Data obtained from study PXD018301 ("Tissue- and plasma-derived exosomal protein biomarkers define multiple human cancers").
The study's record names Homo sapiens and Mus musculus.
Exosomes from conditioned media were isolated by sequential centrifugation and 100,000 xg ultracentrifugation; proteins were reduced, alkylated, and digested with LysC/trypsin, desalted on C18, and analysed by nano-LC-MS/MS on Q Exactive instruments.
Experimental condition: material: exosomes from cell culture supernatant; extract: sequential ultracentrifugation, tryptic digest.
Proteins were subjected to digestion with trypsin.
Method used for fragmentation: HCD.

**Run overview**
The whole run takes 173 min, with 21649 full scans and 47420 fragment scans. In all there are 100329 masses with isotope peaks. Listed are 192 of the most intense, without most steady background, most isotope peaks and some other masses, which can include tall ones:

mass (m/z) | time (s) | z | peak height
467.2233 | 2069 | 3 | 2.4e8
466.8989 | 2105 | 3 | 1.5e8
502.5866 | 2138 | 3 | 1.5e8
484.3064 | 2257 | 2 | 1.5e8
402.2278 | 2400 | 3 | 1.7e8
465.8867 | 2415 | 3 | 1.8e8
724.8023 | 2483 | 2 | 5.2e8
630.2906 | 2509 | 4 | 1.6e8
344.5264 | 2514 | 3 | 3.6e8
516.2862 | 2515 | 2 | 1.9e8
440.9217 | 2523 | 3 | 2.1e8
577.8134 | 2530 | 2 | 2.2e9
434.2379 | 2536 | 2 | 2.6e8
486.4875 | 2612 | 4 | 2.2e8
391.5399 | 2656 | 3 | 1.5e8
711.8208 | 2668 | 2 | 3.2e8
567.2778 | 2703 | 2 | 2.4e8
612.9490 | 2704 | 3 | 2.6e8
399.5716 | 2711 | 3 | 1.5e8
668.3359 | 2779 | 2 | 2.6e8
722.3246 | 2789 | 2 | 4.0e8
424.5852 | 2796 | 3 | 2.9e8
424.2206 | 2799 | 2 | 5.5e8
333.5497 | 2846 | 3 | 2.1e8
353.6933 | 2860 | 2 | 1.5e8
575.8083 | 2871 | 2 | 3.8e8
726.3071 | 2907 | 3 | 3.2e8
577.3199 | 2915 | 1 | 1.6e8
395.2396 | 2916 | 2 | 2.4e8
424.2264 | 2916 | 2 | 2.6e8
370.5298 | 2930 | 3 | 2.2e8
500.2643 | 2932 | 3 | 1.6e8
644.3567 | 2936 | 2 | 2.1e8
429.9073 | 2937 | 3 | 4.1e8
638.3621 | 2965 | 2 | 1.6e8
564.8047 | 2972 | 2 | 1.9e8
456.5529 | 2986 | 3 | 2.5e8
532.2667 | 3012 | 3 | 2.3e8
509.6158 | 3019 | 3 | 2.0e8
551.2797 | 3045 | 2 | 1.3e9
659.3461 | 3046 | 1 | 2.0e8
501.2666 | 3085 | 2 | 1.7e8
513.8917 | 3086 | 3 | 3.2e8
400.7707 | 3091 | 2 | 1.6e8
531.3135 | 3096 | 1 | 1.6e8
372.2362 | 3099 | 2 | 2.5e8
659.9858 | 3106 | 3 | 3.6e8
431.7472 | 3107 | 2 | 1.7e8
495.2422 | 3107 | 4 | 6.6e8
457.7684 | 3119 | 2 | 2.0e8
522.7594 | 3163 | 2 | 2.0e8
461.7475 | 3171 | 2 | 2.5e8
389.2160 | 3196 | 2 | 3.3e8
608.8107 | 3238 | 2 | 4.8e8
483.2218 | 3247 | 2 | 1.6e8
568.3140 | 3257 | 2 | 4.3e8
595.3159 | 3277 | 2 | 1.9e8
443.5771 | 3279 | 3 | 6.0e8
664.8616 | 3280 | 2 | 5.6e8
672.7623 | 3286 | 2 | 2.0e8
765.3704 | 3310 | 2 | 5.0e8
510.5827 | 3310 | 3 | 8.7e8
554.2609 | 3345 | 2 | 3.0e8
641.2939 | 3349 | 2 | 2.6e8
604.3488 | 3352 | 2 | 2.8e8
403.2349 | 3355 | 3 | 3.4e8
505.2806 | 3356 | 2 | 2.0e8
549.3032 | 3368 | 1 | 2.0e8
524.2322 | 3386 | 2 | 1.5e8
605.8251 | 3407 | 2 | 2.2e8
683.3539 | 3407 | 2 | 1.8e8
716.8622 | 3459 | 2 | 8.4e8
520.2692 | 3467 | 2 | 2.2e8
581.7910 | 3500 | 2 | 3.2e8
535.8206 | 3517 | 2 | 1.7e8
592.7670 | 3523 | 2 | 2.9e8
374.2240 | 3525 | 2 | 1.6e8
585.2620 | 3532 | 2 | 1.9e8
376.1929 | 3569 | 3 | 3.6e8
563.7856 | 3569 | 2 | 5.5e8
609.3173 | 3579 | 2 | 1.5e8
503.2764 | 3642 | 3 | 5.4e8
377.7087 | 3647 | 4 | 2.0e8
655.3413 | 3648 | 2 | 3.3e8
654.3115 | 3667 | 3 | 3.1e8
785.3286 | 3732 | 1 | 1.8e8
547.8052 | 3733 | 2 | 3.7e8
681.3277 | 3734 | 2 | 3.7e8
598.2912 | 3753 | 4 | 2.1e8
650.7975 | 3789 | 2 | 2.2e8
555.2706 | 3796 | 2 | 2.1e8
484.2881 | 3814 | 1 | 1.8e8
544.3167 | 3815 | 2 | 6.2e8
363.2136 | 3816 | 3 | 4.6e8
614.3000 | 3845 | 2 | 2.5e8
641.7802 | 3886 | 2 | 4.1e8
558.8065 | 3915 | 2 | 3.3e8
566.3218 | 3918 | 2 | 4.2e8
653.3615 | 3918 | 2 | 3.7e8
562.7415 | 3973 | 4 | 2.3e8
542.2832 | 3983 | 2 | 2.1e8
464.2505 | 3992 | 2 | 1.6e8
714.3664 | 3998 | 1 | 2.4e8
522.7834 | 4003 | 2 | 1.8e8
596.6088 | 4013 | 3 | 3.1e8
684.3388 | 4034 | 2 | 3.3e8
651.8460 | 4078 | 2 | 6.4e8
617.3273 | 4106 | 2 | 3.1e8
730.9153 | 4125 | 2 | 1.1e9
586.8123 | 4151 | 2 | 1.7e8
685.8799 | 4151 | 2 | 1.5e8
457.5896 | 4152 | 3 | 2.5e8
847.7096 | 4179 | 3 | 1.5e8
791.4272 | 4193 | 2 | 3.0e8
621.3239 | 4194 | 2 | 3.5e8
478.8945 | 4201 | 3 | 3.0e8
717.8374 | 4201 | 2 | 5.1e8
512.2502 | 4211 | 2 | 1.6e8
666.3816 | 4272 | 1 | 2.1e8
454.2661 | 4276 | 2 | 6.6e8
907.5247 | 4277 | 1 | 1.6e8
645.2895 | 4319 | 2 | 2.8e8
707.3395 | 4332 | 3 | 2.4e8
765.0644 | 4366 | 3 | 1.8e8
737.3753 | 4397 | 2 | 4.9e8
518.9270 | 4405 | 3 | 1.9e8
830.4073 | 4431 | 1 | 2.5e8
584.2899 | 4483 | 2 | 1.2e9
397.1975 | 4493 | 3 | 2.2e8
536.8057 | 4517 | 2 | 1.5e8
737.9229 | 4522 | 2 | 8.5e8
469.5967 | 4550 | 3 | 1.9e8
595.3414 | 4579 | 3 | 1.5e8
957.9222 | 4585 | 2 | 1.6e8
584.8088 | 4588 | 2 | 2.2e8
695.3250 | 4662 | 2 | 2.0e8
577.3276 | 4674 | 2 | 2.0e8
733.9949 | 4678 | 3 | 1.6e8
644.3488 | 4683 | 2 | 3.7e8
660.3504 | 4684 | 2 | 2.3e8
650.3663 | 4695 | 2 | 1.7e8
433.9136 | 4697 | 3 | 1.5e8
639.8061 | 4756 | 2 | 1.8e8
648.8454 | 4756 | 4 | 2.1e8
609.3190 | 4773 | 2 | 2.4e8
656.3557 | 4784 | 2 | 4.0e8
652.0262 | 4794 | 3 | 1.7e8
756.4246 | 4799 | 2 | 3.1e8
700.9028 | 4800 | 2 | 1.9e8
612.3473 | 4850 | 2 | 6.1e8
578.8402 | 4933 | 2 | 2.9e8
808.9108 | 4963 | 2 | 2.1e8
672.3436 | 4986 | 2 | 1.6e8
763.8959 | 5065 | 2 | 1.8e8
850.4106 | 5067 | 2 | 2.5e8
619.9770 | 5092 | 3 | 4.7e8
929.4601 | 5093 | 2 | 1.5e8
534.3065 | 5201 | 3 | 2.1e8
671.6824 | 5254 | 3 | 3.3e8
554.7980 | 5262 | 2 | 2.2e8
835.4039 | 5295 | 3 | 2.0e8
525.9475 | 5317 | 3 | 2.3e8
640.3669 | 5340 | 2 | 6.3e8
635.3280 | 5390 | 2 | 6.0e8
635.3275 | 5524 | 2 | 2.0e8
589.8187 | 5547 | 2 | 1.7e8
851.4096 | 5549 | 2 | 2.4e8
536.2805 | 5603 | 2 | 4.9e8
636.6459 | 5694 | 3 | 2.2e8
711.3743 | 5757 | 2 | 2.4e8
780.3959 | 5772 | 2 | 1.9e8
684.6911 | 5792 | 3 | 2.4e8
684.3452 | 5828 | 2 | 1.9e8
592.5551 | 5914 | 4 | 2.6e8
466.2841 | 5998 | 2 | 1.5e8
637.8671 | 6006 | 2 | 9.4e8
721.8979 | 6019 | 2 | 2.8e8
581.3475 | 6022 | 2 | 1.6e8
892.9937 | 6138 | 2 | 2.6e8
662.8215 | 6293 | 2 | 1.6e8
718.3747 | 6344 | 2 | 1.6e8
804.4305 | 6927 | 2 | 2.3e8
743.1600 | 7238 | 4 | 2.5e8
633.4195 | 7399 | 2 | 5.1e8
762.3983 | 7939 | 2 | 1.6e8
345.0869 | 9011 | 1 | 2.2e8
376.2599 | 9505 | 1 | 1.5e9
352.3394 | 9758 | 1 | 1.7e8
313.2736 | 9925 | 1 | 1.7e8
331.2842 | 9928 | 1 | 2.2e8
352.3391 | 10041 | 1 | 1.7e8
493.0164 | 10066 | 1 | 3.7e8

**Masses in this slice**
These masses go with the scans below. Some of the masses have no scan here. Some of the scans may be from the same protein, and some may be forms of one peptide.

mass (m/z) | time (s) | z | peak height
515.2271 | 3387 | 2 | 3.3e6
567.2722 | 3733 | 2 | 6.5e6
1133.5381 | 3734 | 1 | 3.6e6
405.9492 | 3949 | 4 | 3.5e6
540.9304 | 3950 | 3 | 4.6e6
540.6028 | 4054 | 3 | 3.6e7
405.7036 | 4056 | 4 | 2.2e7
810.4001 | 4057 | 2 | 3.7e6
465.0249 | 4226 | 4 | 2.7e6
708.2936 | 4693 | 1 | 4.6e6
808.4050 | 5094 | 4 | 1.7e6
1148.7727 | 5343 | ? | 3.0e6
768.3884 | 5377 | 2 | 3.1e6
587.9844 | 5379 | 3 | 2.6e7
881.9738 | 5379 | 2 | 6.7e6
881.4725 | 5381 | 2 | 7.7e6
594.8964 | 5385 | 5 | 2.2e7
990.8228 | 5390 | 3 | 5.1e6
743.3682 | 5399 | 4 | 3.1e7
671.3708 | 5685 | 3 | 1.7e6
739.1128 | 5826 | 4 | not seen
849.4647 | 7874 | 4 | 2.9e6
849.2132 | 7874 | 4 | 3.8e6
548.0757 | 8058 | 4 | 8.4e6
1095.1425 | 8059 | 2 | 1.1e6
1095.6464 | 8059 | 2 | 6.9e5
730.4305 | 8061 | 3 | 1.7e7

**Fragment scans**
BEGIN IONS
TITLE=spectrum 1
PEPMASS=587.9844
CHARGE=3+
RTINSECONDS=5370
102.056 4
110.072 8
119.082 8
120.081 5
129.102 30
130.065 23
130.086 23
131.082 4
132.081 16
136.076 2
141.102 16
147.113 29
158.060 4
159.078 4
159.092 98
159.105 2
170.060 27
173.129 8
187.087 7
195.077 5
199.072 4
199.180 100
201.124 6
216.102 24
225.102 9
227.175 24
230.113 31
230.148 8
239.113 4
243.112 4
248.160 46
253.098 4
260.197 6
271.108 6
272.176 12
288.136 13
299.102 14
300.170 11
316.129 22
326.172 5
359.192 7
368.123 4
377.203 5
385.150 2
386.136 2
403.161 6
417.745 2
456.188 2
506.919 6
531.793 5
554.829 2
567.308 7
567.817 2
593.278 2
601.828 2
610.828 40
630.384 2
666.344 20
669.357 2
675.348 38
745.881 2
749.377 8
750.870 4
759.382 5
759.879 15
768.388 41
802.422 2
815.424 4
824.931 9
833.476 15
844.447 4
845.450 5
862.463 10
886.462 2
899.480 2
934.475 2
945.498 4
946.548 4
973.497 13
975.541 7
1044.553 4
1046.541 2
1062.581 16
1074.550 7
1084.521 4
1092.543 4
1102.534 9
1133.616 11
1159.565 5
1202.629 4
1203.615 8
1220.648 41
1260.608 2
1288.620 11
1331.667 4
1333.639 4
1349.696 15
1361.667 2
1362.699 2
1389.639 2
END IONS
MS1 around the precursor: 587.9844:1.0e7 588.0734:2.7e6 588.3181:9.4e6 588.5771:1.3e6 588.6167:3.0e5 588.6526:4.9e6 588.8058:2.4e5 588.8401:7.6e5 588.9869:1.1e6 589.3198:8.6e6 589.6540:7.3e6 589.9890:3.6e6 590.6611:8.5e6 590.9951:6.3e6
Peak assignments:
* 102.06 = imm(E)
* 129.10 = y1-H2O
* 130.09 = y1-NH3
* 131.08 = int(SA-CO)
* 147.11 = y1
* 159.08 = int(SA)
* 159.09 = imm(W)
* 173.13 = int(SL-CO)
* 199.18 = a2
* 201.12 = int(SL)
* 227.18 = b2
* 230.15 = y2-H2O
* 248.16 = y2
* 272.18 = int(LW-CO)
* 288.14 = y5-H2O^2
* 300.17 = int(LW)
* 316.13 = int(WE)
* 359.19 = y3-H2O
* 377.20 = y3
* 385.15 = int(WES-H2O)
* 403.16 = int(WES)
* 531.79 = y9^2
* 567.31 = y10^2
* 593.28 = y5
* 601.83 = y11-H2O^2
* 610.83 = y11^2
* 666.34 = y12-H2O^2
* 675.35 = y12^2
* 749.38 = y6
* 759.38 = y13-H2O^2
* 759.88 = y13-NH3^2
* 768.39 = y13^2
* 824.93 = y14^2
* 844.45 = y7-H2O
* 862.46 = y7
* 975.54 = y8
* 1062.58 = y9
* 1133.62 = y10
* 1202.63 = y11-H2O
* 1203.62 = y11-NH3
* 1220.65 = y11
* 1349.70 = y12
Interpretation: ILWESASLLRSEETK (99%)

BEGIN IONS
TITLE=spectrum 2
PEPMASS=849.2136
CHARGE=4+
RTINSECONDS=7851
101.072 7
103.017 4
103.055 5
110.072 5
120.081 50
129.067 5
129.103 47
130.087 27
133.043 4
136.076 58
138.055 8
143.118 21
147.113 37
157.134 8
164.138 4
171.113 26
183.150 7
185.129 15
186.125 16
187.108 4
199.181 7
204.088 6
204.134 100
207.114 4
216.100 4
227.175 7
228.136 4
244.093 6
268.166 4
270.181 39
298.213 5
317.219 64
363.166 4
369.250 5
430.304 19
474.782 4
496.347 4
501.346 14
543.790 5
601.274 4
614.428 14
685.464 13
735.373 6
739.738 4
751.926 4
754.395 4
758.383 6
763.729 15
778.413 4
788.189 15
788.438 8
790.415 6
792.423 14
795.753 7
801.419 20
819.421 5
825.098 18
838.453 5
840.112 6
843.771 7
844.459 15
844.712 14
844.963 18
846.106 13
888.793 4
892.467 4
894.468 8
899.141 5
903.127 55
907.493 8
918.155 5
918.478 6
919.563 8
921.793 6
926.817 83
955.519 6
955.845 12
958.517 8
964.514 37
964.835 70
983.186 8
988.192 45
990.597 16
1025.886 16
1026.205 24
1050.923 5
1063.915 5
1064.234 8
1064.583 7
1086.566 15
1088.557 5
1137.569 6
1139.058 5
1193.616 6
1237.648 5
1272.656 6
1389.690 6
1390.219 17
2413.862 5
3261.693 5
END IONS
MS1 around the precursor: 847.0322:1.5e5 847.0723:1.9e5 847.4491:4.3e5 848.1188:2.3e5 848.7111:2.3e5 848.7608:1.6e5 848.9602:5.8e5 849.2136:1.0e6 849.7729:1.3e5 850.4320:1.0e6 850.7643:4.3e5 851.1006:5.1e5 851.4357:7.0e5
Peak assignments:
* 101.07 = a2
* 110.07 = imm(H)
* 120.08 = imm(F)
* 129.07 = b2
* 129.10 = y1-H2O
* 130.09 = y1-NH3
* 136.08 = imm(Y)
* 143.12 = int(VA-CO)
* 147.11 = y1
* 157.13 = int(AI-CO)
* 171.11 = int(VA)
* 185.13 = int(AI)
* 186.13 = y2-H2O
* 187.11 = y2-NH3
* 199.18 = int(LL-CO)
* 204.13 = y2
* 216.10 = a3
* 227.18 = int(LL)
* 244.09 = b3
* 298.21 = int(LAL)
* 317.22 = y3
* 369.25 = int(ALAL)
* 430.30 = y4
* 501.35 = y5
* 614.43 = y6
* 685.46 = y7
* 763.73 = b19^3
* 801.42 = b20^3
* 825.10 = b21^3
* 844.46 = precursor-NH3^4
* 844.71 = precursor-NH3^4 iso1
* 844.96 = precursor-NH3^4 iso2
* 903.13 = b23^3
* 919.56 = y9
* 926.82 = b24^3
* 964.51 = b25^3
* 988.19 = b26^3
* 990.60 = y10
* 1025.89 = b27^3
* 1272.66 = b22^2
* 1389.69 = b24^2
Interpretation: AGDFLENHYRELRRPYTVAIAAYALALLGK with an M+2 precursor (85%); or anything else (15%)

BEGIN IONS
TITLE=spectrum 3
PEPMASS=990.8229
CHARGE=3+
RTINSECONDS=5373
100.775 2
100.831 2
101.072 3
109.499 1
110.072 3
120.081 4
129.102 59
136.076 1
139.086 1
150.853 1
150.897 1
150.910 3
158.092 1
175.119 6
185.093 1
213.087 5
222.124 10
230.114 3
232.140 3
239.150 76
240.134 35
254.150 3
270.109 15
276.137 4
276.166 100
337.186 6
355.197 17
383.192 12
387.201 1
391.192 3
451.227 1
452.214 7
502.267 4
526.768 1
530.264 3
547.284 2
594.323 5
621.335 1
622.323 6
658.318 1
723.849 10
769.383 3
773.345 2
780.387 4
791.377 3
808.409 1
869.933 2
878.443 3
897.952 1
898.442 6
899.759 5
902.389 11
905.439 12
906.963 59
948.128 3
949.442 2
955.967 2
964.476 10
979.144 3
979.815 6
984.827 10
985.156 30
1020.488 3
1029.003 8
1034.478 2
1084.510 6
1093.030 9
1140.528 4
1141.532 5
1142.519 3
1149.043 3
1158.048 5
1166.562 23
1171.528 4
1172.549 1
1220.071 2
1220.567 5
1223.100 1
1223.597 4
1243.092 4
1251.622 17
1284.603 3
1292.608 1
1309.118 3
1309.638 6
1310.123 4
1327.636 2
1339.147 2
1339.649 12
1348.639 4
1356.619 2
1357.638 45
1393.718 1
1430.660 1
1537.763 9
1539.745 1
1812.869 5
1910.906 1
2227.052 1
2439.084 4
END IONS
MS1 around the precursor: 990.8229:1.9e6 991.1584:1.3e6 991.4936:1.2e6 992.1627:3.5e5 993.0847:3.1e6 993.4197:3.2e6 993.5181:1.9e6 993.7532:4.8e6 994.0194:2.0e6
Peak assignments:
* 101.07 = a1
* 110.07 = imm(H)
* 120.08 = b2-H2O^2
* 158.09 = y1-NH3
* 175.12 = y1
* 185.09 = int(PD-CO)
* 213.09 = int(PD)
* 239.15 = b2-H2O
* 240.13 = b2-NH3
* 254.15 = int(GPV)
* 270.11 = int(PDG)
* 276.17 = y2
* 337.19 = b3-NH3
* 383.19 = int(PDGI)
* 391.19 = y3
* 451.23 = b4-H2O
* 452.21 = b4-NH3
* 526.77 = y9^2
* 530.26 = y4-NH3
* 547.28 = y4
* 621.34 = b6-H2O
* 622.32 = b6-NH3
* 658.32 = int(PDGIFQ)
* 723.85 = y12^2
* 769.38 = b7-NH3
* 780.39 = y13^2
* 791.38 = y7-NH3
* 808.41 = y7
* 869.93 = y15-NH3^2
* 878.44 = y15^2
* 897.95 = y16-H2O^2
* 898.44 = y16-NH3^2
* 905.44 = y24^3
* 906.96 = y16^2
* 955.97 = y17-NH3^2
* 964.48 = y17^2
* 984.83 = precursor-H2O^3
* 985.16 = precursor-NH3^3
* 1020.49 = y18-NH3^2
* 1029.00 = y18^2
* 1084.51 = y19-NH3^2
* 1093.03 = y19^2
* 1140.53 = b10-H2O
* 1141.53 = b10-NH3
* 1158.05 = y20-NH3^2
* 1166.56 = y20^2
* 1223.10 = y21^2
* 1223.60 = y21^2 iso1
* 1243.09 = y22-NH3^2
* 1251.62 = y22^2
* 1292.61 = y11-NH3
* 1309.12 = y23^2
* 1309.64 = y11
* 1339.15 = b24-H2O^2
* 1339.65 = b24-NH3^2
* 1348.64 = y24-H2O^2
* 1357.64 = y24^2
* 1910.91 = y17-NH3
Interpretation: QKPDGIFQEDGPVIHQEMIGGFRDTR (99%)

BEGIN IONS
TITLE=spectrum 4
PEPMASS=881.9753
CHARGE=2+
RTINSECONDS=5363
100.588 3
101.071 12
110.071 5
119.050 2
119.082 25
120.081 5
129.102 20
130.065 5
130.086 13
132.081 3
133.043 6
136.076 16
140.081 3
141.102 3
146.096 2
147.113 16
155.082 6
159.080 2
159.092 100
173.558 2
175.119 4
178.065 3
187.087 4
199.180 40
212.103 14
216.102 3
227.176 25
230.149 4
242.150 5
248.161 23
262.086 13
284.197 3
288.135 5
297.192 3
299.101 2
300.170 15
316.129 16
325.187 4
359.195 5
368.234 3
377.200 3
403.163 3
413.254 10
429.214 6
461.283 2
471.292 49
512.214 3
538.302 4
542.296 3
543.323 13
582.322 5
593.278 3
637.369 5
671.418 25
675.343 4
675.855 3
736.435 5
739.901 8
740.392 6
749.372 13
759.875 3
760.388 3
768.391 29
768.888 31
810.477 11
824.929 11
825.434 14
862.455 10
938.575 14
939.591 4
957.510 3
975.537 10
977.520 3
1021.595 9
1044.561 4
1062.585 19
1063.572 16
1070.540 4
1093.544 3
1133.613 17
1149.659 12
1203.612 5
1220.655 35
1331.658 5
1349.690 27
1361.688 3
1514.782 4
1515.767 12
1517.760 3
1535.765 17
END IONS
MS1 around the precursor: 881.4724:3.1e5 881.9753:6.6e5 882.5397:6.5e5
Peak assignments:
* 129.10 = y1-H2O
* 130.09 = y1-NH3
* 147.11 = y1
* 159.09 = imm(W)
* 199.18 = a2
* 227.18 = b2
* 230.15 = y2-H2O
* 248.16 = y2
* 288.14 = int(WE-CO)
* 300.17 = int(LW)
* 316.13 = int(WE)
* 359.20 = y3-H2O
* 377.20 = y3
* 403.16 = int(WES)
* 413.25 = b3
* 429.21 = int(LWE)
* 542.30 = b4
* 593.28 = y5
* 675.34 = y12^2
* 749.37 = y6
* 759.88 = y13-NH3^2
* 768.39 = y13^2
* 768.89 = y13^2 iso1
* 824.93 = y14^2
* 825.43 = y14^2 iso1
* 862.46 = y7
* 975.54 = y8
* 1044.56 = y9-H2O
* 1062.59 = y9
* 1133.61 = y10
* 1203.61 = y11-NH3
* 1220.66 = y11
* 1331.66 = y12-H2O
* 1349.69 = y12
* 1514.78 = b13
* 1517.76 = y13-H2O
* 1535.77 = y13
Interpretation: ILWESASLLRSEETK with an M+1 precursor (99%)

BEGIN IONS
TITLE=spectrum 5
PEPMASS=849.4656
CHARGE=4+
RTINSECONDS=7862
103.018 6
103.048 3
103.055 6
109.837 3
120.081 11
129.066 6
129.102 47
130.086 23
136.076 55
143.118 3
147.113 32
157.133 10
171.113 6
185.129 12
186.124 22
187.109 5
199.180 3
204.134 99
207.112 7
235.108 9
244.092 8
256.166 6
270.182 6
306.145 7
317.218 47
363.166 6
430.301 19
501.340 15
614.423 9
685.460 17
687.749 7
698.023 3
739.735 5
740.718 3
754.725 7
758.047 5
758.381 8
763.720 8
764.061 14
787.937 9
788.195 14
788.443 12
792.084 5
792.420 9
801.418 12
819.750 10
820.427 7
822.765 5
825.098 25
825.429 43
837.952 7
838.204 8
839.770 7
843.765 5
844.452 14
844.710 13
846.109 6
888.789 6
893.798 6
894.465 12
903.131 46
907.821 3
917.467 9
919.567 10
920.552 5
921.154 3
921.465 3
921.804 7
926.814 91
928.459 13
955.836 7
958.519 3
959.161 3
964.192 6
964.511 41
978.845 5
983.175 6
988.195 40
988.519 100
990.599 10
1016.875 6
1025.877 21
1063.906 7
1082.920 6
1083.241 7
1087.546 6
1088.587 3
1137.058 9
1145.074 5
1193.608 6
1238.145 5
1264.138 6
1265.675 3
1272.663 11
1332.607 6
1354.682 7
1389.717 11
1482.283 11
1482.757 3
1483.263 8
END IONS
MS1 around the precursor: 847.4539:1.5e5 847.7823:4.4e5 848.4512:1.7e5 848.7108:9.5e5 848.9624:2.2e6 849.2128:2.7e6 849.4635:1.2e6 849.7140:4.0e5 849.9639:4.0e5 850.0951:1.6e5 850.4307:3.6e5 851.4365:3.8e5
Peak assignments:
* 120.08 = imm(F)
* 129.07 = b2
* 129.10 = y1-H2O
* 130.09 = y1-NH3
* 136.08 = imm(Y)
* 143.12 = int(VA-CO)
* 147.11 = y1
* 157.13 = int(AI-CO)
* 171.11 = int(VA)
* 185.13 = int(AI)
* 186.12 = y2-H2O
* 187.11 = y2-NH3
* 204.13 = y2
* 207.11 = int(AY-CO)
* 235.11 = int(AY)
* 244.09 = b3
* 256.17 = int(AIA)
* 306.15 = int(AAY)
* 317.22 = y3
* 430.30 = y4
* 501.34 = y5
* 614.42 = y6
* 685.46 = y7
* 763.72 = b19^3
* 764.06 = b19^3 iso1
* 787.94 = y27^4
* 801.42 = b20^3
* 825.10 = b21^3
* 825.43 = b21^3 iso1
* 844.45 = precursor-NH3^4
* 903.13 = b23^3
* 919.57 = y9
* 926.81 = b24^3
* 964.51 = b25^3
* 988.20 = b26^3
* 990.60 = y10
* 1025.88 = b27^3
* 1088.59 = y28^3
* 1145.07 = b19^2
* 1264.14 = b22-NH3^2
* 1272.66 = b22^2
* 1332.61 = b11
* 1389.72 = b24^2
Interpretation: AGDFLENHYRELRRPYTVAIAAYALALLGK with an M+3 precursor (90%)

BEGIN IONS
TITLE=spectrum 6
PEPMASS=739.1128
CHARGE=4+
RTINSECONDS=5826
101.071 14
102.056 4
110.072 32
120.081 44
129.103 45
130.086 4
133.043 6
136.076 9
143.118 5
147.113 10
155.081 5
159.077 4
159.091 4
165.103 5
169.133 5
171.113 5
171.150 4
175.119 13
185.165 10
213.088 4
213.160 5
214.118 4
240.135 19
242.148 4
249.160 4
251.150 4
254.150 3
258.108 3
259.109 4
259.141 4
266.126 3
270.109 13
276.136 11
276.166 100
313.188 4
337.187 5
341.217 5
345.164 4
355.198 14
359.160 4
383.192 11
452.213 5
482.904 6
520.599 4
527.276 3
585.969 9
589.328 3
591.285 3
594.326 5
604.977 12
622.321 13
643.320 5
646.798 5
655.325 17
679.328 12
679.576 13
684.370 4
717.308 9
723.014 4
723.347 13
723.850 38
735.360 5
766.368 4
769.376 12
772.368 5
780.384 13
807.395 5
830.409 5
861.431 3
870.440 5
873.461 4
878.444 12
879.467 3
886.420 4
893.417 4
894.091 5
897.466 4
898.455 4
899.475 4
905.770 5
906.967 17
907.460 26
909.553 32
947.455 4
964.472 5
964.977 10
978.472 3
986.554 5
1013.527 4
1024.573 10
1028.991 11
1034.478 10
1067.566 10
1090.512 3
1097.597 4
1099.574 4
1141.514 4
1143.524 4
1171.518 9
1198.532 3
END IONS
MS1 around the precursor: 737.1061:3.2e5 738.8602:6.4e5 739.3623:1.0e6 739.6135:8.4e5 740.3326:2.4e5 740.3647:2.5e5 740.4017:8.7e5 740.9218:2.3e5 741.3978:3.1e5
Against scan 3, this peptide measures about 17.02 Da lighter. Recurring here: that scan's y1, y2, y12^2, y13^2, y15^2, y16^2, y17^2 and y18^2.
Peak assignments:
* 101.07 = imm(Q)
* 102.06 = imm(E)
* 110.07 = imm(H)
* 120.08 = imm(F)
* 143.12 = int(GI-CO)
* 155.08 = int(GP)
* 171.11 = int(GI)
* 175.12 = y1
* 185.17 = int(VI-CO)
* 213.09 = int(PD)
* 213.16 = int(VI)
* 240.14 = b2
* 251.15 = int(IH)
* 254.15 = int(GPV)
* 258.11 = int(QE)
* 259.14 = y2-NH3
* 266.13 = int(HQ)
* 270.11 = int(PDG)
* 276.14 = int(FQ)
* 276.17 = y2
* 337.19 = b3
* 383.19 = int(PDGI)
* 452.21 = b4
* 482.90 = y12^3
* 520.60 = y13^3
* 585.97 = y15^3
* 591.29 = y10^2
* 594.33 = a6
* 604.98 = y16^3
* 622.32 = b6
* 643.32 = y17^3
* 646.80 = y11-NH3^2
* 655.33 = y11^2
* 679.33 = y24^4
* 679.58 = y24^4 iso1
* 723.85 = y12^2
* 769.38 = b7
* 780.38 = y13^2
* 878.44 = y15^2
* 893.42 = b24^3
* 898.46 = y16-NH3^2
* 906.97 = y16^2
* 907.46 = y16^2 iso1
* 964.47 = y17^2
* 964.98 = y17^2 iso1
* 1028.99 = y18^2
* 1141.51 = b10
* 1198.53 = b11
Interpretation: (-17.03)-QKPDGIFQEDGPVIHQEMIGGFRDTR (99%)

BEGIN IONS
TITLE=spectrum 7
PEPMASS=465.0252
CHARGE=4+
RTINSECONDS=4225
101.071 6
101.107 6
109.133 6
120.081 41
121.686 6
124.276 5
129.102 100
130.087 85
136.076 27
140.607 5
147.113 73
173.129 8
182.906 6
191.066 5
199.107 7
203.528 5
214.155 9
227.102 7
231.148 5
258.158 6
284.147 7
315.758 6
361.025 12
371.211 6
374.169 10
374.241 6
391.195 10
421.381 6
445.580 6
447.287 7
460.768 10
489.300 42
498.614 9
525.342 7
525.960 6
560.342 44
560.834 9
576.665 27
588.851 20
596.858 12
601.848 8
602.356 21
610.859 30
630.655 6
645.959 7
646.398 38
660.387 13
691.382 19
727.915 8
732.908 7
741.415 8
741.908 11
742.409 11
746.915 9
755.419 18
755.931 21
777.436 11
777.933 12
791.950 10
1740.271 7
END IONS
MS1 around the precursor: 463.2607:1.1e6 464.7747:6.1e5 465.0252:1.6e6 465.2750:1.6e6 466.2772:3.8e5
Peak assignments:
* 101.11 = a1
* 120.08 = imm(F)
* 129.10 = y1-H2O
* 130.09 = y1-NH3
* 147.11 = y1
* 258.16 = b2-H2O
* 371.21 = y7^2
* 374.17 = b3-NH3
* 391.20 = b3
* 489.30 = y13^3
* 576.67 = y15^3
* 660.39 = b5
* 741.42 = y7
* 746.92 = b13-NH3^2
Interpretation: KFDLRVSIRPAPETVK with an M+1 precursor (85%); or anything else (15%)

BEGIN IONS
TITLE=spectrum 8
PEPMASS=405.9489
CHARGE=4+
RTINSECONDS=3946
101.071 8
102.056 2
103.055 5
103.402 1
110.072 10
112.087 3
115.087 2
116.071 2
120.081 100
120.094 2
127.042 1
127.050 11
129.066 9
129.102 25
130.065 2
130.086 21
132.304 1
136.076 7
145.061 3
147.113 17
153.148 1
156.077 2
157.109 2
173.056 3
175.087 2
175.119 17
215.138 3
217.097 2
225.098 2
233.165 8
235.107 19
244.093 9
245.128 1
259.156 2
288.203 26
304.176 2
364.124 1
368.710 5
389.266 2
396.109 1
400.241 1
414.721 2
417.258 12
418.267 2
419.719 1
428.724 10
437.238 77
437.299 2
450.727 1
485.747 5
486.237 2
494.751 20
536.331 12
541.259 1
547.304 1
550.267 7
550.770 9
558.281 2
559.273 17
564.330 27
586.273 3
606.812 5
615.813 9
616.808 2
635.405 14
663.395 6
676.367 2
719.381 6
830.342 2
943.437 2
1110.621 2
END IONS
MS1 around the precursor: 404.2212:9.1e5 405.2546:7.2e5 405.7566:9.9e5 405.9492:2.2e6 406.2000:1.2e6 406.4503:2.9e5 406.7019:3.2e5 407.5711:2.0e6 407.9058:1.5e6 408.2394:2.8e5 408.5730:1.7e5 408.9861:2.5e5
Peak assignments:
* 101.07 = a2
* 102.06 = imm(E)
* 110.07 = imm(H)
* 112.09 = imm(R-NH3)
* 120.08 = imm(F)
* 129.07 = b2
* 136.08 = imm(Y)
* 145.06 = int(GD-CO)
* 157.11 = y1-H2O
* 173.06 = int(GD)
* 175.12 = y1
* 244.09 = b3
* 288.20 = y2
* 368.71 = y5^2
* 428.72 = y6-NH3^2
* 437.24 = y6^2
* 485.75 = y7-H2O^2
* 486.24 = b5-H2O
* 494.75 = y7^2
* 550.27 = y8-H2O^2
* 550.77 = y8-H2O^2 iso1
* 559.27 = y8^2
* 586.27 = int(HYRE)
* 606.81 = y9-H2O^2
* 615.81 = y9^2
* 719.38 = y5-NH3
Interpretation: AGDFLEN(+0.98)HYRELR (99%)

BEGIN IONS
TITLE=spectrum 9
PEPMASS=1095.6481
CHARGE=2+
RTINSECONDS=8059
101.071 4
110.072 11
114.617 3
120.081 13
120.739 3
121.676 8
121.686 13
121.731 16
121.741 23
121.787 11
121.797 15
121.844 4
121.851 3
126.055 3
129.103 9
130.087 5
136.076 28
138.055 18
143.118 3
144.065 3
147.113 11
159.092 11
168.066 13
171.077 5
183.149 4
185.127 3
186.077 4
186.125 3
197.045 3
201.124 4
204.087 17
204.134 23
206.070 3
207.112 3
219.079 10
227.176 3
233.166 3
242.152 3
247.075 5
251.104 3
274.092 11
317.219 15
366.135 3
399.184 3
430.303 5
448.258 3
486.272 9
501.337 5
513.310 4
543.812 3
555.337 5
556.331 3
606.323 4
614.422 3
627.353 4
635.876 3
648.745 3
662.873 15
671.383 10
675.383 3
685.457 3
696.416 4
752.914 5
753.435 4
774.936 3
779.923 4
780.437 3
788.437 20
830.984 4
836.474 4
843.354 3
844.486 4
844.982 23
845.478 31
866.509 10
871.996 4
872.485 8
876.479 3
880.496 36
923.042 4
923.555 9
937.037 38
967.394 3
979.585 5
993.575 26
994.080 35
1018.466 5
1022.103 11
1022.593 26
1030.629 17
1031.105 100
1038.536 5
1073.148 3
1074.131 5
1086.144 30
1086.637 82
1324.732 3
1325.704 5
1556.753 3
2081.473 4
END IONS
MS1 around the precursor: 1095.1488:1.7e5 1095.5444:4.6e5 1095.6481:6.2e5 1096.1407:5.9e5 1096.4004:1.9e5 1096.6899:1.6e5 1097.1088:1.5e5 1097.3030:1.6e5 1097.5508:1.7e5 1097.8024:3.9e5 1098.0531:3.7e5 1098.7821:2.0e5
Peak assignments:
* 129.10 = y1-H2O
* 130.09 = y1-NH3
* 136.08 = imm(Y)
* 147.11 = y1
* 185.13 = int(AI)
* 186.13 = y2-H2O
* 201.12 = int(TV)
* 204.13 = y2
* 227.18 = int(LL)
* 317.22 = y3
* 430.30 = y4
* 501.34 = y5
* 555.34 = b4
* 614.42 = y6
* 627.35 = b11-NH3^2
* 635.88 = b11^2
* 662.87 = b12-NH3^2
* 671.38 = b12^2
* 685.46 = y7
* 752.91 = b13^2
* 779.92 = b14-NH3^2
* 788.44 = b14^2
* 836.47 = b15-NH3^2
* 844.98 = b15^2
* 845.48 = b15^2 iso1
* 872.00 = b16-NH3^2
* 880.50 = b16^2
* 937.04 = b17^2
* 993.58 = b18^2
* 994.08 = b18^2 iso1
* 1022.10 = b19^2
* 1030.63 = y19^2
* 1086.14 = precursor-H2O^2
* 1086.64 = precursor-NH3^2
* 1324.73 = b12-NH3
Interpretation: ELRRPYTVAIAAYALALLGK with an M+1 precursor (99%)

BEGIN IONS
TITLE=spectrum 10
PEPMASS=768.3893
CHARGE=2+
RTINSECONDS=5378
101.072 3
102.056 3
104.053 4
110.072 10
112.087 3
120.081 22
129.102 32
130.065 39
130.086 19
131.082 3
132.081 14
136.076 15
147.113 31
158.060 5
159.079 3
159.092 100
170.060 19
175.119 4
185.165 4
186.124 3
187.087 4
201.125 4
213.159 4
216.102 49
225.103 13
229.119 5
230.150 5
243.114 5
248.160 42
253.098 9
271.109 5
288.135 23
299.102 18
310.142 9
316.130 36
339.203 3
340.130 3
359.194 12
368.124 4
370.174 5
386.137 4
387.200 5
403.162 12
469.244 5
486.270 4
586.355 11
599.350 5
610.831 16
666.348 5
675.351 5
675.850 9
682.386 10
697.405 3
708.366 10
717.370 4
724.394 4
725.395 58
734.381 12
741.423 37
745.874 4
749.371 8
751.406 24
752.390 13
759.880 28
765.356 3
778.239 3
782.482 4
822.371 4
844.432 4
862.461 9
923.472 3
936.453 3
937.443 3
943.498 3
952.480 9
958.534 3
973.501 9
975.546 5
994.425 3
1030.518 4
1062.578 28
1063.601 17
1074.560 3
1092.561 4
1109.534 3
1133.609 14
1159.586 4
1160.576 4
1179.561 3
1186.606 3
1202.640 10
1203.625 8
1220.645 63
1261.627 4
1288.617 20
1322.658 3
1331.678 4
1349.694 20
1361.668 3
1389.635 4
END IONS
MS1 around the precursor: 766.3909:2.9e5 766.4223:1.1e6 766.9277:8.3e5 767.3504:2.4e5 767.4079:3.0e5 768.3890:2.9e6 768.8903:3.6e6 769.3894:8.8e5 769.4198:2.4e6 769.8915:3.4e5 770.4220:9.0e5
Against scan 1, the neutral mass is about 226.17 Da lighter. The peaks in common include scan 1's y7, y8, y9, y10, y11, y11^2, y12 and y12^2.
Peak assignments:
* 102.06 = imm(E)
* 112.09 = imm(R-NH3)
* 129.10 = y1-H2O
* 130.09 = y1-NH3
* 147.11 = y1
* 159.09 = imm(W)
* 201.13 = int(SL)
* 230.15 = y2-H2O
* 248.16 = y2
* 288.14 = a2
* 316.13 = b2
* 359.19 = y3-H2O
* 403.16 = b3
* 486.27 = int(LRSE)
* 610.83 = y11^2
* 666.35 = y12-H2O^2
* 675.35 = y12^2
* 749.37 = y6
* 759.88 = precursor-NH3^2
* 862.46 = y7
* 943.50 = b8
* 958.53 = y8-NH3
* 975.55 = y8
* 1030.52 = b9
* 1062.58 = y9
* 1133.61 = y10
* 1159.59 = b10
* 1202.64 = y11-H2O
* 1203.63 = y11-NH3
* 1220.65 = y11
* 1288.62 = b11
* 1331.68 = y12-H2O
* 1349.69 = y12
Interpretation: WESASLLRSEETK (99%)

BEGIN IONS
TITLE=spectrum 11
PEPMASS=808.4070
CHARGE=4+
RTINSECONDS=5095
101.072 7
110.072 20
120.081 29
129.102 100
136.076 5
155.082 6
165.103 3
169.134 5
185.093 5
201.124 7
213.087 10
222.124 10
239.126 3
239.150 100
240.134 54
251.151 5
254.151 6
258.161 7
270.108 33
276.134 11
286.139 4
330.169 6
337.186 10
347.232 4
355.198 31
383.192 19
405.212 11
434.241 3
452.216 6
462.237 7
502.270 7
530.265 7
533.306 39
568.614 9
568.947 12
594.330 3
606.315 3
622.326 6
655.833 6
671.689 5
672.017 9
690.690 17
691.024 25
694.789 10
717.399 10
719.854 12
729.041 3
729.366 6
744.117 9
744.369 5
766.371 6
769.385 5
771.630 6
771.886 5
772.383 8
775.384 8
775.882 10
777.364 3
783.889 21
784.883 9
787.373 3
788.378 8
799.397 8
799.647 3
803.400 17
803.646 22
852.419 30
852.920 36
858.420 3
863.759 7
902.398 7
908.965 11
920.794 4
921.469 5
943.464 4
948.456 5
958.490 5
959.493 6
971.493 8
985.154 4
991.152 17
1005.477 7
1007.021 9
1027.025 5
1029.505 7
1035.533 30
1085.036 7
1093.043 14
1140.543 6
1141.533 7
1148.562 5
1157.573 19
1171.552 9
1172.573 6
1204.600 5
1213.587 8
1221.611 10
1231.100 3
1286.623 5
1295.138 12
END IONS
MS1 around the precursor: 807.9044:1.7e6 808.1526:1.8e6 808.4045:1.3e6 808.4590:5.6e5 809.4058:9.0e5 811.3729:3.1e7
Peak assignments:
* 101.07 = a1
* 110.07 = imm(H)
* 120.08 = b2-H2O^2
* 129.10 = y1-H2O
* 155.08 = int(GP)
* 185.09 = int(PD-CO)
* 213.09 = int(PD)
* 239.15 = b2-H2O
* 240.13 = b2-NH3
* 251.15 = int(IH)
* 254.15 = int(GPV)
* 270.11 = int(PDG)
* 276.13 = int(FQ)
* 286.14 = int(DGI)
* 337.19 = b3-NH3
* 383.19 = int(PDGI)
* 452.22 = b4-NH3
* 530.27 = int(PDGIF)
* 533.31 = y4
* 568.61 = y14^3
* 568.95 = y14^3 iso1
* 606.32 = y15^3
* 622.33 = b6-NH3
* 671.69 = y17^3
* 690.69 = y18^3
* 691.02 = y18^3 iso1
* 719.85 = y12^2
* 729.04 = y19^3
* 769.39 = b7-NH3
* 775.38 = y13-NH3^2
* 775.88 = y13-NH3^2 iso1
* 783.89 = y13^2
* 803.40 = precursor-NH3^4
* 803.65 = precursor-NH3^4 iso1
* 852.42 = y14^2
* 852.92 = y14^2 iso1
* 863.76 = y22^3
* 908.97 = y15^2
* 958.49 = y16^2
* 991.15 = y26^3
* 1007.02 = y17^2
* 1027.03 = y18-NH3^2
* 1035.53 = y18^2
* 1093.04 = y19^2
* 1140.54 = b10-H2O
* 1141.53 = b10-NH3
* 1148.56 = y20-H2O^2
* 1157.57 = y20^2
* 1221.61 = y21^2
* 1286.62 = y22-NH3^2
* 1295.14 = y22^2
Interpretation: QKPDGIFQEDGPVIHQEMIGGFRDTREK with an M+3 precursor (90%)

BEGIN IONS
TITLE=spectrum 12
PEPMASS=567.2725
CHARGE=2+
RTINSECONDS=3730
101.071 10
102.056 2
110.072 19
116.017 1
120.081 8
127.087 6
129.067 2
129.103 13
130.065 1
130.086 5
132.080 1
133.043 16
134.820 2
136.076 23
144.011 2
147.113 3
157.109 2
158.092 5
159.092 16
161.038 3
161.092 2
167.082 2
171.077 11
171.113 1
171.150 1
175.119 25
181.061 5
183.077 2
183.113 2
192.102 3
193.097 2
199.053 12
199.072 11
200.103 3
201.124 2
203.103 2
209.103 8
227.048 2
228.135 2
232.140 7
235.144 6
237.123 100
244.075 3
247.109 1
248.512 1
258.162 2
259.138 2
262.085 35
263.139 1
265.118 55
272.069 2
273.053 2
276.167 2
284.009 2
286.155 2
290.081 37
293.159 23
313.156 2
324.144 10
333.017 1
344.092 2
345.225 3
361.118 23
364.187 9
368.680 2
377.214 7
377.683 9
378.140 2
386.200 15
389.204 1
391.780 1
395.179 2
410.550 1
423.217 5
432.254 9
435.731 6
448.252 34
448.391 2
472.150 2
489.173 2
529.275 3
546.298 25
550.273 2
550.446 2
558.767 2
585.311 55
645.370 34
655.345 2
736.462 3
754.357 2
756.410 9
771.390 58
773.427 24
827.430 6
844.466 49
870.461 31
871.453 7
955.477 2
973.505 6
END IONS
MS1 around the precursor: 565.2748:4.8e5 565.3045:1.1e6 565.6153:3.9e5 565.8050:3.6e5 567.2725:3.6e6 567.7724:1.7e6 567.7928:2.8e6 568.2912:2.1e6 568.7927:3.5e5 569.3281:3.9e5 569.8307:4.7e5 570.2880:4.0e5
Peak assignments:
* 101.07 = imm(Q)
* 102.06 = imm(E)
* 133.04 = a1
* 157.11 = y1-H2O
* 158.09 = y1-NH3
* 175.12 = y1
* 232.14 = y2
* 262.09 = a2
* 272.07 = b2-H2O
* 290.08 = b2
* 345.23 = y3
* 361.12 = b3
* 432.25 = y4
* 472.15 = b4-NH3
* 489.17 = b4
* 529.28 = y5-NH3
* 546.30 = y5
* 558.77 = precursor-NH3^2
* 645.37 = y6
* 756.41 = y7-NH3
* 773.43 = y7
* 827.43 = y8-NH3
* 844.47 = y8
* 973.51 = y9
Interpretation: C(+57.02)EAQVNSLGR (99%)

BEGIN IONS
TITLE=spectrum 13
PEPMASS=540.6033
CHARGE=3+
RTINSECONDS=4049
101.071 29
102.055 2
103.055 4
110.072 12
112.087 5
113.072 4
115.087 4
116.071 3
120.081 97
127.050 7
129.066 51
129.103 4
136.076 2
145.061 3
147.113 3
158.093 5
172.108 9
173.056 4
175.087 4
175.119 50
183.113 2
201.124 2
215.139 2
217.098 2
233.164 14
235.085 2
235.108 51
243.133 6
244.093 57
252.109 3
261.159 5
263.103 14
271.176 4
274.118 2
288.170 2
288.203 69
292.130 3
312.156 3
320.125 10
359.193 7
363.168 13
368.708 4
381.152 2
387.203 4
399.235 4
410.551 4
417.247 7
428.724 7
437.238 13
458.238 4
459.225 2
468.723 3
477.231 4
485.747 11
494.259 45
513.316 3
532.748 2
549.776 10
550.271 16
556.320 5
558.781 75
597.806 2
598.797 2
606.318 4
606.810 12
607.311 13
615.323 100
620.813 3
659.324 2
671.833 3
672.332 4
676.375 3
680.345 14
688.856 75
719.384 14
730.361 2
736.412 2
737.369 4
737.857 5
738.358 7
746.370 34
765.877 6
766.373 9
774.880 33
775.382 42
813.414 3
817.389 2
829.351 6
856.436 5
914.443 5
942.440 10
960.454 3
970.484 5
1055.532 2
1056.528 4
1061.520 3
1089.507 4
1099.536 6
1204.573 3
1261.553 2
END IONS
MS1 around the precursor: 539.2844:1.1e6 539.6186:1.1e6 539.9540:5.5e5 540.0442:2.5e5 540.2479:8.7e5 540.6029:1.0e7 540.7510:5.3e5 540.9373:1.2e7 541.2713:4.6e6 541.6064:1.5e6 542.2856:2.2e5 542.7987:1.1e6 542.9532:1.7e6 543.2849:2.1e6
Compared with scan 8, the neutral mass is about 0.98 Da lighter. Shared peaks include that scan's b2, b3, y1, y2, y5^2 and y6^2. Shifted by that mass, divided by the ion's charge: that scan's y7^2 to 494.26, y8^2 to 558.78, y9^2 to 615.32.
Peak assignments:
* 101.07 = a2
* 102.06 = imm(E)
* 110.07 = imm(H)
* 112.09 = imm(R-NH3)
* 120.08 = imm(F)
* 129.07 = b2
* 136.08 = imm(Y)
* 145.06 = int(GD-CO)
* 158.09 = y1-NH3
* 173.06 = int(GD)
* 175.12 = y1
* 215.14 = int(LE-CO)
* 233.16 = int(FL-CO)
* 235.11 = int(DF-CO)
* 243.13 = int(LE)
* 244.09 = b3
* 252.11 = int(NH)
* 261.16 = int(FL)
* 263.10 = int(DF)
* 271.18 = y2-NH3
* 288.20 = y2
* 320.13 = int(GDF)
* 368.71 = y5^2
* 381.15 = int(ENH)
* 399.24 = y3-H2O
* 417.25 = y3
* 428.72 = y6-NH3^2
* 437.24 = y6^2
* 485.75 = y7-NH3^2
* 494.26 = y7^2
* 549.78 = y8-H2O^2
* 550.27 = y8-NH3^2
* 556.32 = y4-NH3
* 558.78 = y8^2
* 606.32 = y9-H2O^2
* 606.81 = y9-NH3^2
* 607.31 = y9-NH3^2 iso1
* 615.32 = y9^2
* 680.35 = y10-NH3^2
* 688.86 = y10^2
* 719.38 = y5-NH3
* 736.41 = y5
* 737.37 = y11-H2O^2
* 737.86 = y11-NH3^2
* 738.36 = y11-NH3^2 iso1
* 746.37 = y11^2
* 765.88 = y12-H2O^2
* 766.37 = y12-NH3^2
* 774.88 = y12^2
* 775.38 = y12^2 iso1
* 856.44 = y6-NH3
* 970.48 = y7-NH3
* 1099.54 = y8-NH3
Interpretation: AGDFLENHYRELR (99%)

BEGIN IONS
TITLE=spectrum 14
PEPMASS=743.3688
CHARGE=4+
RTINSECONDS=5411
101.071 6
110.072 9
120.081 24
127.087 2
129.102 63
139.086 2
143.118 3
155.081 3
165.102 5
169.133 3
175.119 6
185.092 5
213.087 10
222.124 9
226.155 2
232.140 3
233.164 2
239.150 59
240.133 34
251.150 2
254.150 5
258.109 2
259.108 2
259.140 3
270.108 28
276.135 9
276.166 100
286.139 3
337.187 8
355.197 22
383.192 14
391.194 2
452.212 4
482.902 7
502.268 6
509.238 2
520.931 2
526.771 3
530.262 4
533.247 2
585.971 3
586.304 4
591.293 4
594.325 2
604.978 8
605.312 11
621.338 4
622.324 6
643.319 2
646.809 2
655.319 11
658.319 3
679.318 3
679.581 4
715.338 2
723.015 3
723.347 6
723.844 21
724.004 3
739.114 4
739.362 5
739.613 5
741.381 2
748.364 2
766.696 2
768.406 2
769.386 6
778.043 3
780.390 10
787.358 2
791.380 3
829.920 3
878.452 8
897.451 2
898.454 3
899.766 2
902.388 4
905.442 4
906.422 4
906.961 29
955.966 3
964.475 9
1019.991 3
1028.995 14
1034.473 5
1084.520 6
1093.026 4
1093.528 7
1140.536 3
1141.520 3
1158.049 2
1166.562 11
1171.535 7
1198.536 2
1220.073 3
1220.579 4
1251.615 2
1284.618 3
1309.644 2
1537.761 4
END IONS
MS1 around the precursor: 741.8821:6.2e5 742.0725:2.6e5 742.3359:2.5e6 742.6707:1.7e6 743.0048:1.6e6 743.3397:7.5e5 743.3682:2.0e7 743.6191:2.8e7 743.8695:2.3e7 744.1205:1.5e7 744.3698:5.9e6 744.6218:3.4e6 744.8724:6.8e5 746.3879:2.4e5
Same neutral mass as scan 3, at another charge. The peaks in common include scan 3's y15^2, y16^2, y17^2, y18^2, y19^2, y20^2, y22^2 and y24^3.
Peak assignments:
* 101.07 = a1
* 110.07 = imm(H)
* 120.08 = b2-H2O^2
* 127.09 = int(GP-CO)
* 155.08 = int(GP)
* 175.12 = y1
* 185.09 = int(PD-CO)
* 213.09 = int(PD)
* 226.16 = int(KP)
* 239.15 = b2-H2O
* 240.13 = b2-NH3
* 251.15 = int(IH)
* 254.15 = int(GPV)
* 258.11 = int(QE)
* 259.14 = y2-NH3
* 270.11 = int(PDG)
* 276.14 = int(FQ)
* 276.17 = y2
* 286.14 = int(DGI)
* 337.19 = b3-NH3
* 383.19 = int(PDGI)
* 391.19 = y3
* 452.21 = b4-NH3
* 482.90 = y12^3
* 509.24 = b5-NH3
* 526.77 = y9^2
* 530.26 = int(PDGIF)
* 585.97 = y15^3
* 586.30 = y15^3 iso1
* 591.29 = y10^2
* 604.98 = y16^3
* 605.31 = y16^3 iso1
* 621.34 = b6-H2O
* 622.32 = b6-NH3
* 643.32 = y17^3
* 646.81 = y11-NH3^2
* 655.32 = y11^2
* 658.32 = int(PDGIFQ)
* 715.34 = y12-NH3^2
* 723.84 = y12^2
* 739.11 = precursor-NH3^4
* 739.36 = precursor-NH3^4 iso1
* 739.61 = precursor-NH3^4 iso2
* 768.41 = b7-H2O
* 769.39 = b7-NH3
* 778.04 = y20^3
* 780.39 = y13^2
* 791.38 = y7-NH3
* 829.92 = y14^2
* 878.45 = y15^2
* 897.45 = b8-NH3
* 898.45 = y16-NH3^2
* 905.44 = y24^3
* 906.96 = y16^2
* 955.97 = y17-NH3^2
* 964.48 = y17^2
* 1019.99 = y18-H2O^2
* 1029.00 = y18^2
* 1084.52 = y19-NH3^2
* 1093.03 = y19^2
* 1093.53 = y19^2 iso1
* 1140.54 = b10-H2O
* 1141.52 = b10-NH3
* 1158.05 = y20-NH3^2
* 1166.56 = y20^2
* 1198.54 = b11-NH3
* 1251.62 = y22^2
Interpretation: QKPDGIFQEDGPVIHQEMIGGFRDTR (99%)

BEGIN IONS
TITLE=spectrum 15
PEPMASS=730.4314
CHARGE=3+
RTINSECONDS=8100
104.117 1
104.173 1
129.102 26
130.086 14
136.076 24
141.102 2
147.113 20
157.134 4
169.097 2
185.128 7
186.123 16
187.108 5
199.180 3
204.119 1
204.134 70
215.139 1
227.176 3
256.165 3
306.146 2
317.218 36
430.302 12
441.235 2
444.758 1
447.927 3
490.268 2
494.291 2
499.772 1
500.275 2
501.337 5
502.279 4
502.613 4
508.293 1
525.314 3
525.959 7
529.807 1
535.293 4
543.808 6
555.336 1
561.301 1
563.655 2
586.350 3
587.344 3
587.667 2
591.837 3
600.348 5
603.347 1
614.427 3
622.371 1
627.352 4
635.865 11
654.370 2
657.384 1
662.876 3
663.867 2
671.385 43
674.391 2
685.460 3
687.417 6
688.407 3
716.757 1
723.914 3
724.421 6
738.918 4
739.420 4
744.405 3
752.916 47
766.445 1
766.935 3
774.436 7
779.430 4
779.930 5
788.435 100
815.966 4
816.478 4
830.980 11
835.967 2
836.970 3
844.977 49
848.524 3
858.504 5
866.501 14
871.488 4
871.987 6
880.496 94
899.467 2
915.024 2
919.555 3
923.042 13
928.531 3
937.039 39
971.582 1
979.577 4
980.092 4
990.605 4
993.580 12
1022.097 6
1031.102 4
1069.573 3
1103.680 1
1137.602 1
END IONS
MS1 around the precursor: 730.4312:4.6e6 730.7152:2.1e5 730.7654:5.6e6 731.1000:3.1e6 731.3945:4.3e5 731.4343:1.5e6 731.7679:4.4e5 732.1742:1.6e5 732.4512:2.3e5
Peak assignments:
* 129.10 = y1-H2O
* 130.09 = y1-NH3
* 136.08 = imm(Y)
* 147.11 = y1
* 157.13 = int(AI-CO)
* 185.13 = int(AI)
* 186.12 = y2-H2O
* 187.11 = y2-NH3
* 199.18 = int(LL-CO)
* 204.13 = y2
* 215.14 = a2
* 227.18 = int(LL)
* 256.17 = int(AIA)
* 306.15 = int(AAY)
* 317.22 = y3
* 430.30 = y4
* 499.77 = b8-NH3^2
* 501.34 = y5
* 535.29 = b9-NH3^2
* 543.81 = b9^2
* 555.34 = b4
* 591.84 = b10-NH3^2
* 600.35 = b10^2
* 614.43 = y6
* 627.35 = b11-NH3^2
* 635.87 = b11^2
* 662.88 = b12-NH3^2
* 671.39 = b12^2
* 685.46 = y7
* 687.42 = y19^3
* 724.42 = precursor-H2O^3
* 744.41 = b13-NH3^2
* 752.92 = b13^2
* 779.43 = b14-H2O^2
* 779.93 = b14-H2O^2 iso1
* 788.44 = b14^2
* 835.97 = b15-H2O^2
* 844.98 = b15^2
* 848.52 = y8
* 871.49 = b16-H2O^2
* 871.99 = b16-NH3^2
* 880.50 = b16^2
* 899.47 = b7-NH3
* 919.56 = y9
* 928.53 = b17-NH3^2
* 937.04 = b17^2
* 990.61 = y10
* 993.58 = b18^2
* 1022.10 = b19^2
* 1069.57 = b9-NH3
* 1103.68 = y11
Interpretation: ELRRPYTVAIAAYALALLGK (99%)

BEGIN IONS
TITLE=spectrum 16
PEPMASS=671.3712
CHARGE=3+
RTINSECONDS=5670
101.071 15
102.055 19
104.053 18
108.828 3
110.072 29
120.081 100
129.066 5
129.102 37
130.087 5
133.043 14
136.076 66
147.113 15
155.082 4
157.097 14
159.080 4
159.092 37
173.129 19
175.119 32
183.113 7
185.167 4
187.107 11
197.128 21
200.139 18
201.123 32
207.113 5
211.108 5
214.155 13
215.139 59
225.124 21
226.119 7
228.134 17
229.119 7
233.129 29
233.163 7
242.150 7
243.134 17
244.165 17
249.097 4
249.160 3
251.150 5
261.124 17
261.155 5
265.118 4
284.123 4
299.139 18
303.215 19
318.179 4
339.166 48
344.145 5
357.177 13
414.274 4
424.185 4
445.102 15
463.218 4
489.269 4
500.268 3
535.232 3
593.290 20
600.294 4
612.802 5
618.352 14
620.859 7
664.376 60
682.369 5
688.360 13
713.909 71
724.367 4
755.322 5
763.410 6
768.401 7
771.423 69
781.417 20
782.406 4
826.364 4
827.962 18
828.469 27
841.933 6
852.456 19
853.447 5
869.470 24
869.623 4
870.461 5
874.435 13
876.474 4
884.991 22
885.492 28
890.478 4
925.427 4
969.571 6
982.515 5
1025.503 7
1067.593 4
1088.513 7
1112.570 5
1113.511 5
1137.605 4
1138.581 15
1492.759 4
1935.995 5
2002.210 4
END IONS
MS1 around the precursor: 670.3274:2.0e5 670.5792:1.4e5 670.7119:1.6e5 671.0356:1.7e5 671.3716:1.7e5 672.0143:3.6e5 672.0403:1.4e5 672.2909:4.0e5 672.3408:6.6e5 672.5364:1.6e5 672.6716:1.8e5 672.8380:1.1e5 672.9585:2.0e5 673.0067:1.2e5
Peak assignments:
* 101.07 = imm(Q)
* 102.06 = a1
* 175.12 = y1
* 215.14 = a2
* 225.12 = b2-H2O
* 243.13 = b2
* 339.17 = b3-H2O
* 357.18 = b3
* 620.86 = y11^2
* 664.38 = y12^2
* 713.91 = y13^2
* 771.42 = y14^2
* 781.42 = b14-H2O^2
* 827.96 = y15^2
* 828.47 = y15^2 iso1
* 876.47 = y16-NH3^2
* 884.99 = y16^2
* 885.49 = y16^2 iso1
Interpretation: ELNLDVSIQLPSRNSAVR with an M+1 precursor (90%)

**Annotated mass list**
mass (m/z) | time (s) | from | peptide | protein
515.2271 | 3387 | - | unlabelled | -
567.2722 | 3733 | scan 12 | C(+57.02)EAQVNSLGR | C3 of Bos taurus, a contaminant
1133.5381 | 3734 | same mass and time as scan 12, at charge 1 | C(+57.02)EAQVNSLGR | C3 of Bos taurus, a contaminant
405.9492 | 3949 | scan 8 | AGDFLEN(+0.98)HYRELR | C3 of Bos taurus, a contaminant
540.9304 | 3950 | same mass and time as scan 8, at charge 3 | AGDFLEN(+0.98)HYRELR | C3 of Bos taurus, a contaminant
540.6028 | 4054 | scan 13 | AGDFLENHYRELR | C3 of Bos taurus, a contaminant
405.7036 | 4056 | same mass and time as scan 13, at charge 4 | AGDFLENHYRELR | C3 of Bos taurus, a contaminant
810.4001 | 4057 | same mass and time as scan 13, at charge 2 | AGDFLENHYRELR | C3 of Bos taurus, a contaminant
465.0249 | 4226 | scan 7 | KFDLRVSIRPAPETVK with an M+1 precursor | C3 of Bos taurus, a contaminant
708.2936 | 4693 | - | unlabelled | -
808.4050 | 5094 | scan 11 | QKPDGIFQEDGPVIHQEMIGGFRDTREK with an M+3 precursor | C3 of Bos taurus, a contaminant
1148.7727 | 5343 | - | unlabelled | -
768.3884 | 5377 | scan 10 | WESASLLRSEETK | C3 of Bos taurus, a contaminant
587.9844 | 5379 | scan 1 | ILWESASLLRSEETK | C3 of Bos taurus, a contaminant
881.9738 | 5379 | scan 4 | ILWESASLLRSEETK with an M+1 precursor | C3 of Bos taurus, a contaminant
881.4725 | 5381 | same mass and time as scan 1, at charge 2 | ILWESASLLRSEETK | C3 of Bos taurus, a contaminant
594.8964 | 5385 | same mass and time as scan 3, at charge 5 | QKPDGIFQEDGPVIHQEMIGGFRDTR | C3 of Bos taurus, a contaminant
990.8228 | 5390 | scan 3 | QKPDGIFQEDGPVIHQEMIGGFRDTR | C3 of Bos taurus, a contaminant
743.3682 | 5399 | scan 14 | QKPDGIFQEDGPVIHQEMIGGFRDTR | C3 of Bos taurus, a contaminant
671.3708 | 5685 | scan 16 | ELNLDVSIQLPSRNSAVR with an M+1 precursor | C3 of Bos taurus, a contaminant
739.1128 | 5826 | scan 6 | (-17.03)-QKPDGIFQEDGPVIHQEMIGGFRDTR | C3 of Bos taurus, a contaminant
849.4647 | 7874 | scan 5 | AGDFLENHYRELRRPYTVAIAAYALALLGK with an M+3 precursor | C3 of Bos taurus, a contaminant
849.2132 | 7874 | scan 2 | AGDFLENHYRELRRPYTVAIAAYALALLGK with an M+2 precursor | C3 of Bos taurus, a contaminant
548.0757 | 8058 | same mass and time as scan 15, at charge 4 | ELRRPYTVAIAAYALALLGK | C3 of Bos taurus, a contaminant
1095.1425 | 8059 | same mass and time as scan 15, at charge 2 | ELRRPYTVAIAAYALALLGK | C3 of Bos taurus, a contaminant
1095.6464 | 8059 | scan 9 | ELRRPYTVAIAAYALALLGK with an M+1 precursor | C3 of Bos taurus, a contaminant
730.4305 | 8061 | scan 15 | ELRRPYTVAIAAYALALLGK | C3 of Bos taurus, a contaminant

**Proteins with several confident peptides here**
- Scans 1, 2, 3, 4, 5, 6, 7, 8, 9, 10, 11, 12, 13, 14, 15 and 16: 10 peptides of Complement C3 (C3, Q2UVX4, Bos taurus), a common contaminant. These scans cover residues 1111-1138, 1157-1166, 1171-1200, 1290-1307, 1310-1324 and 1359-1374 of its 1661 residues.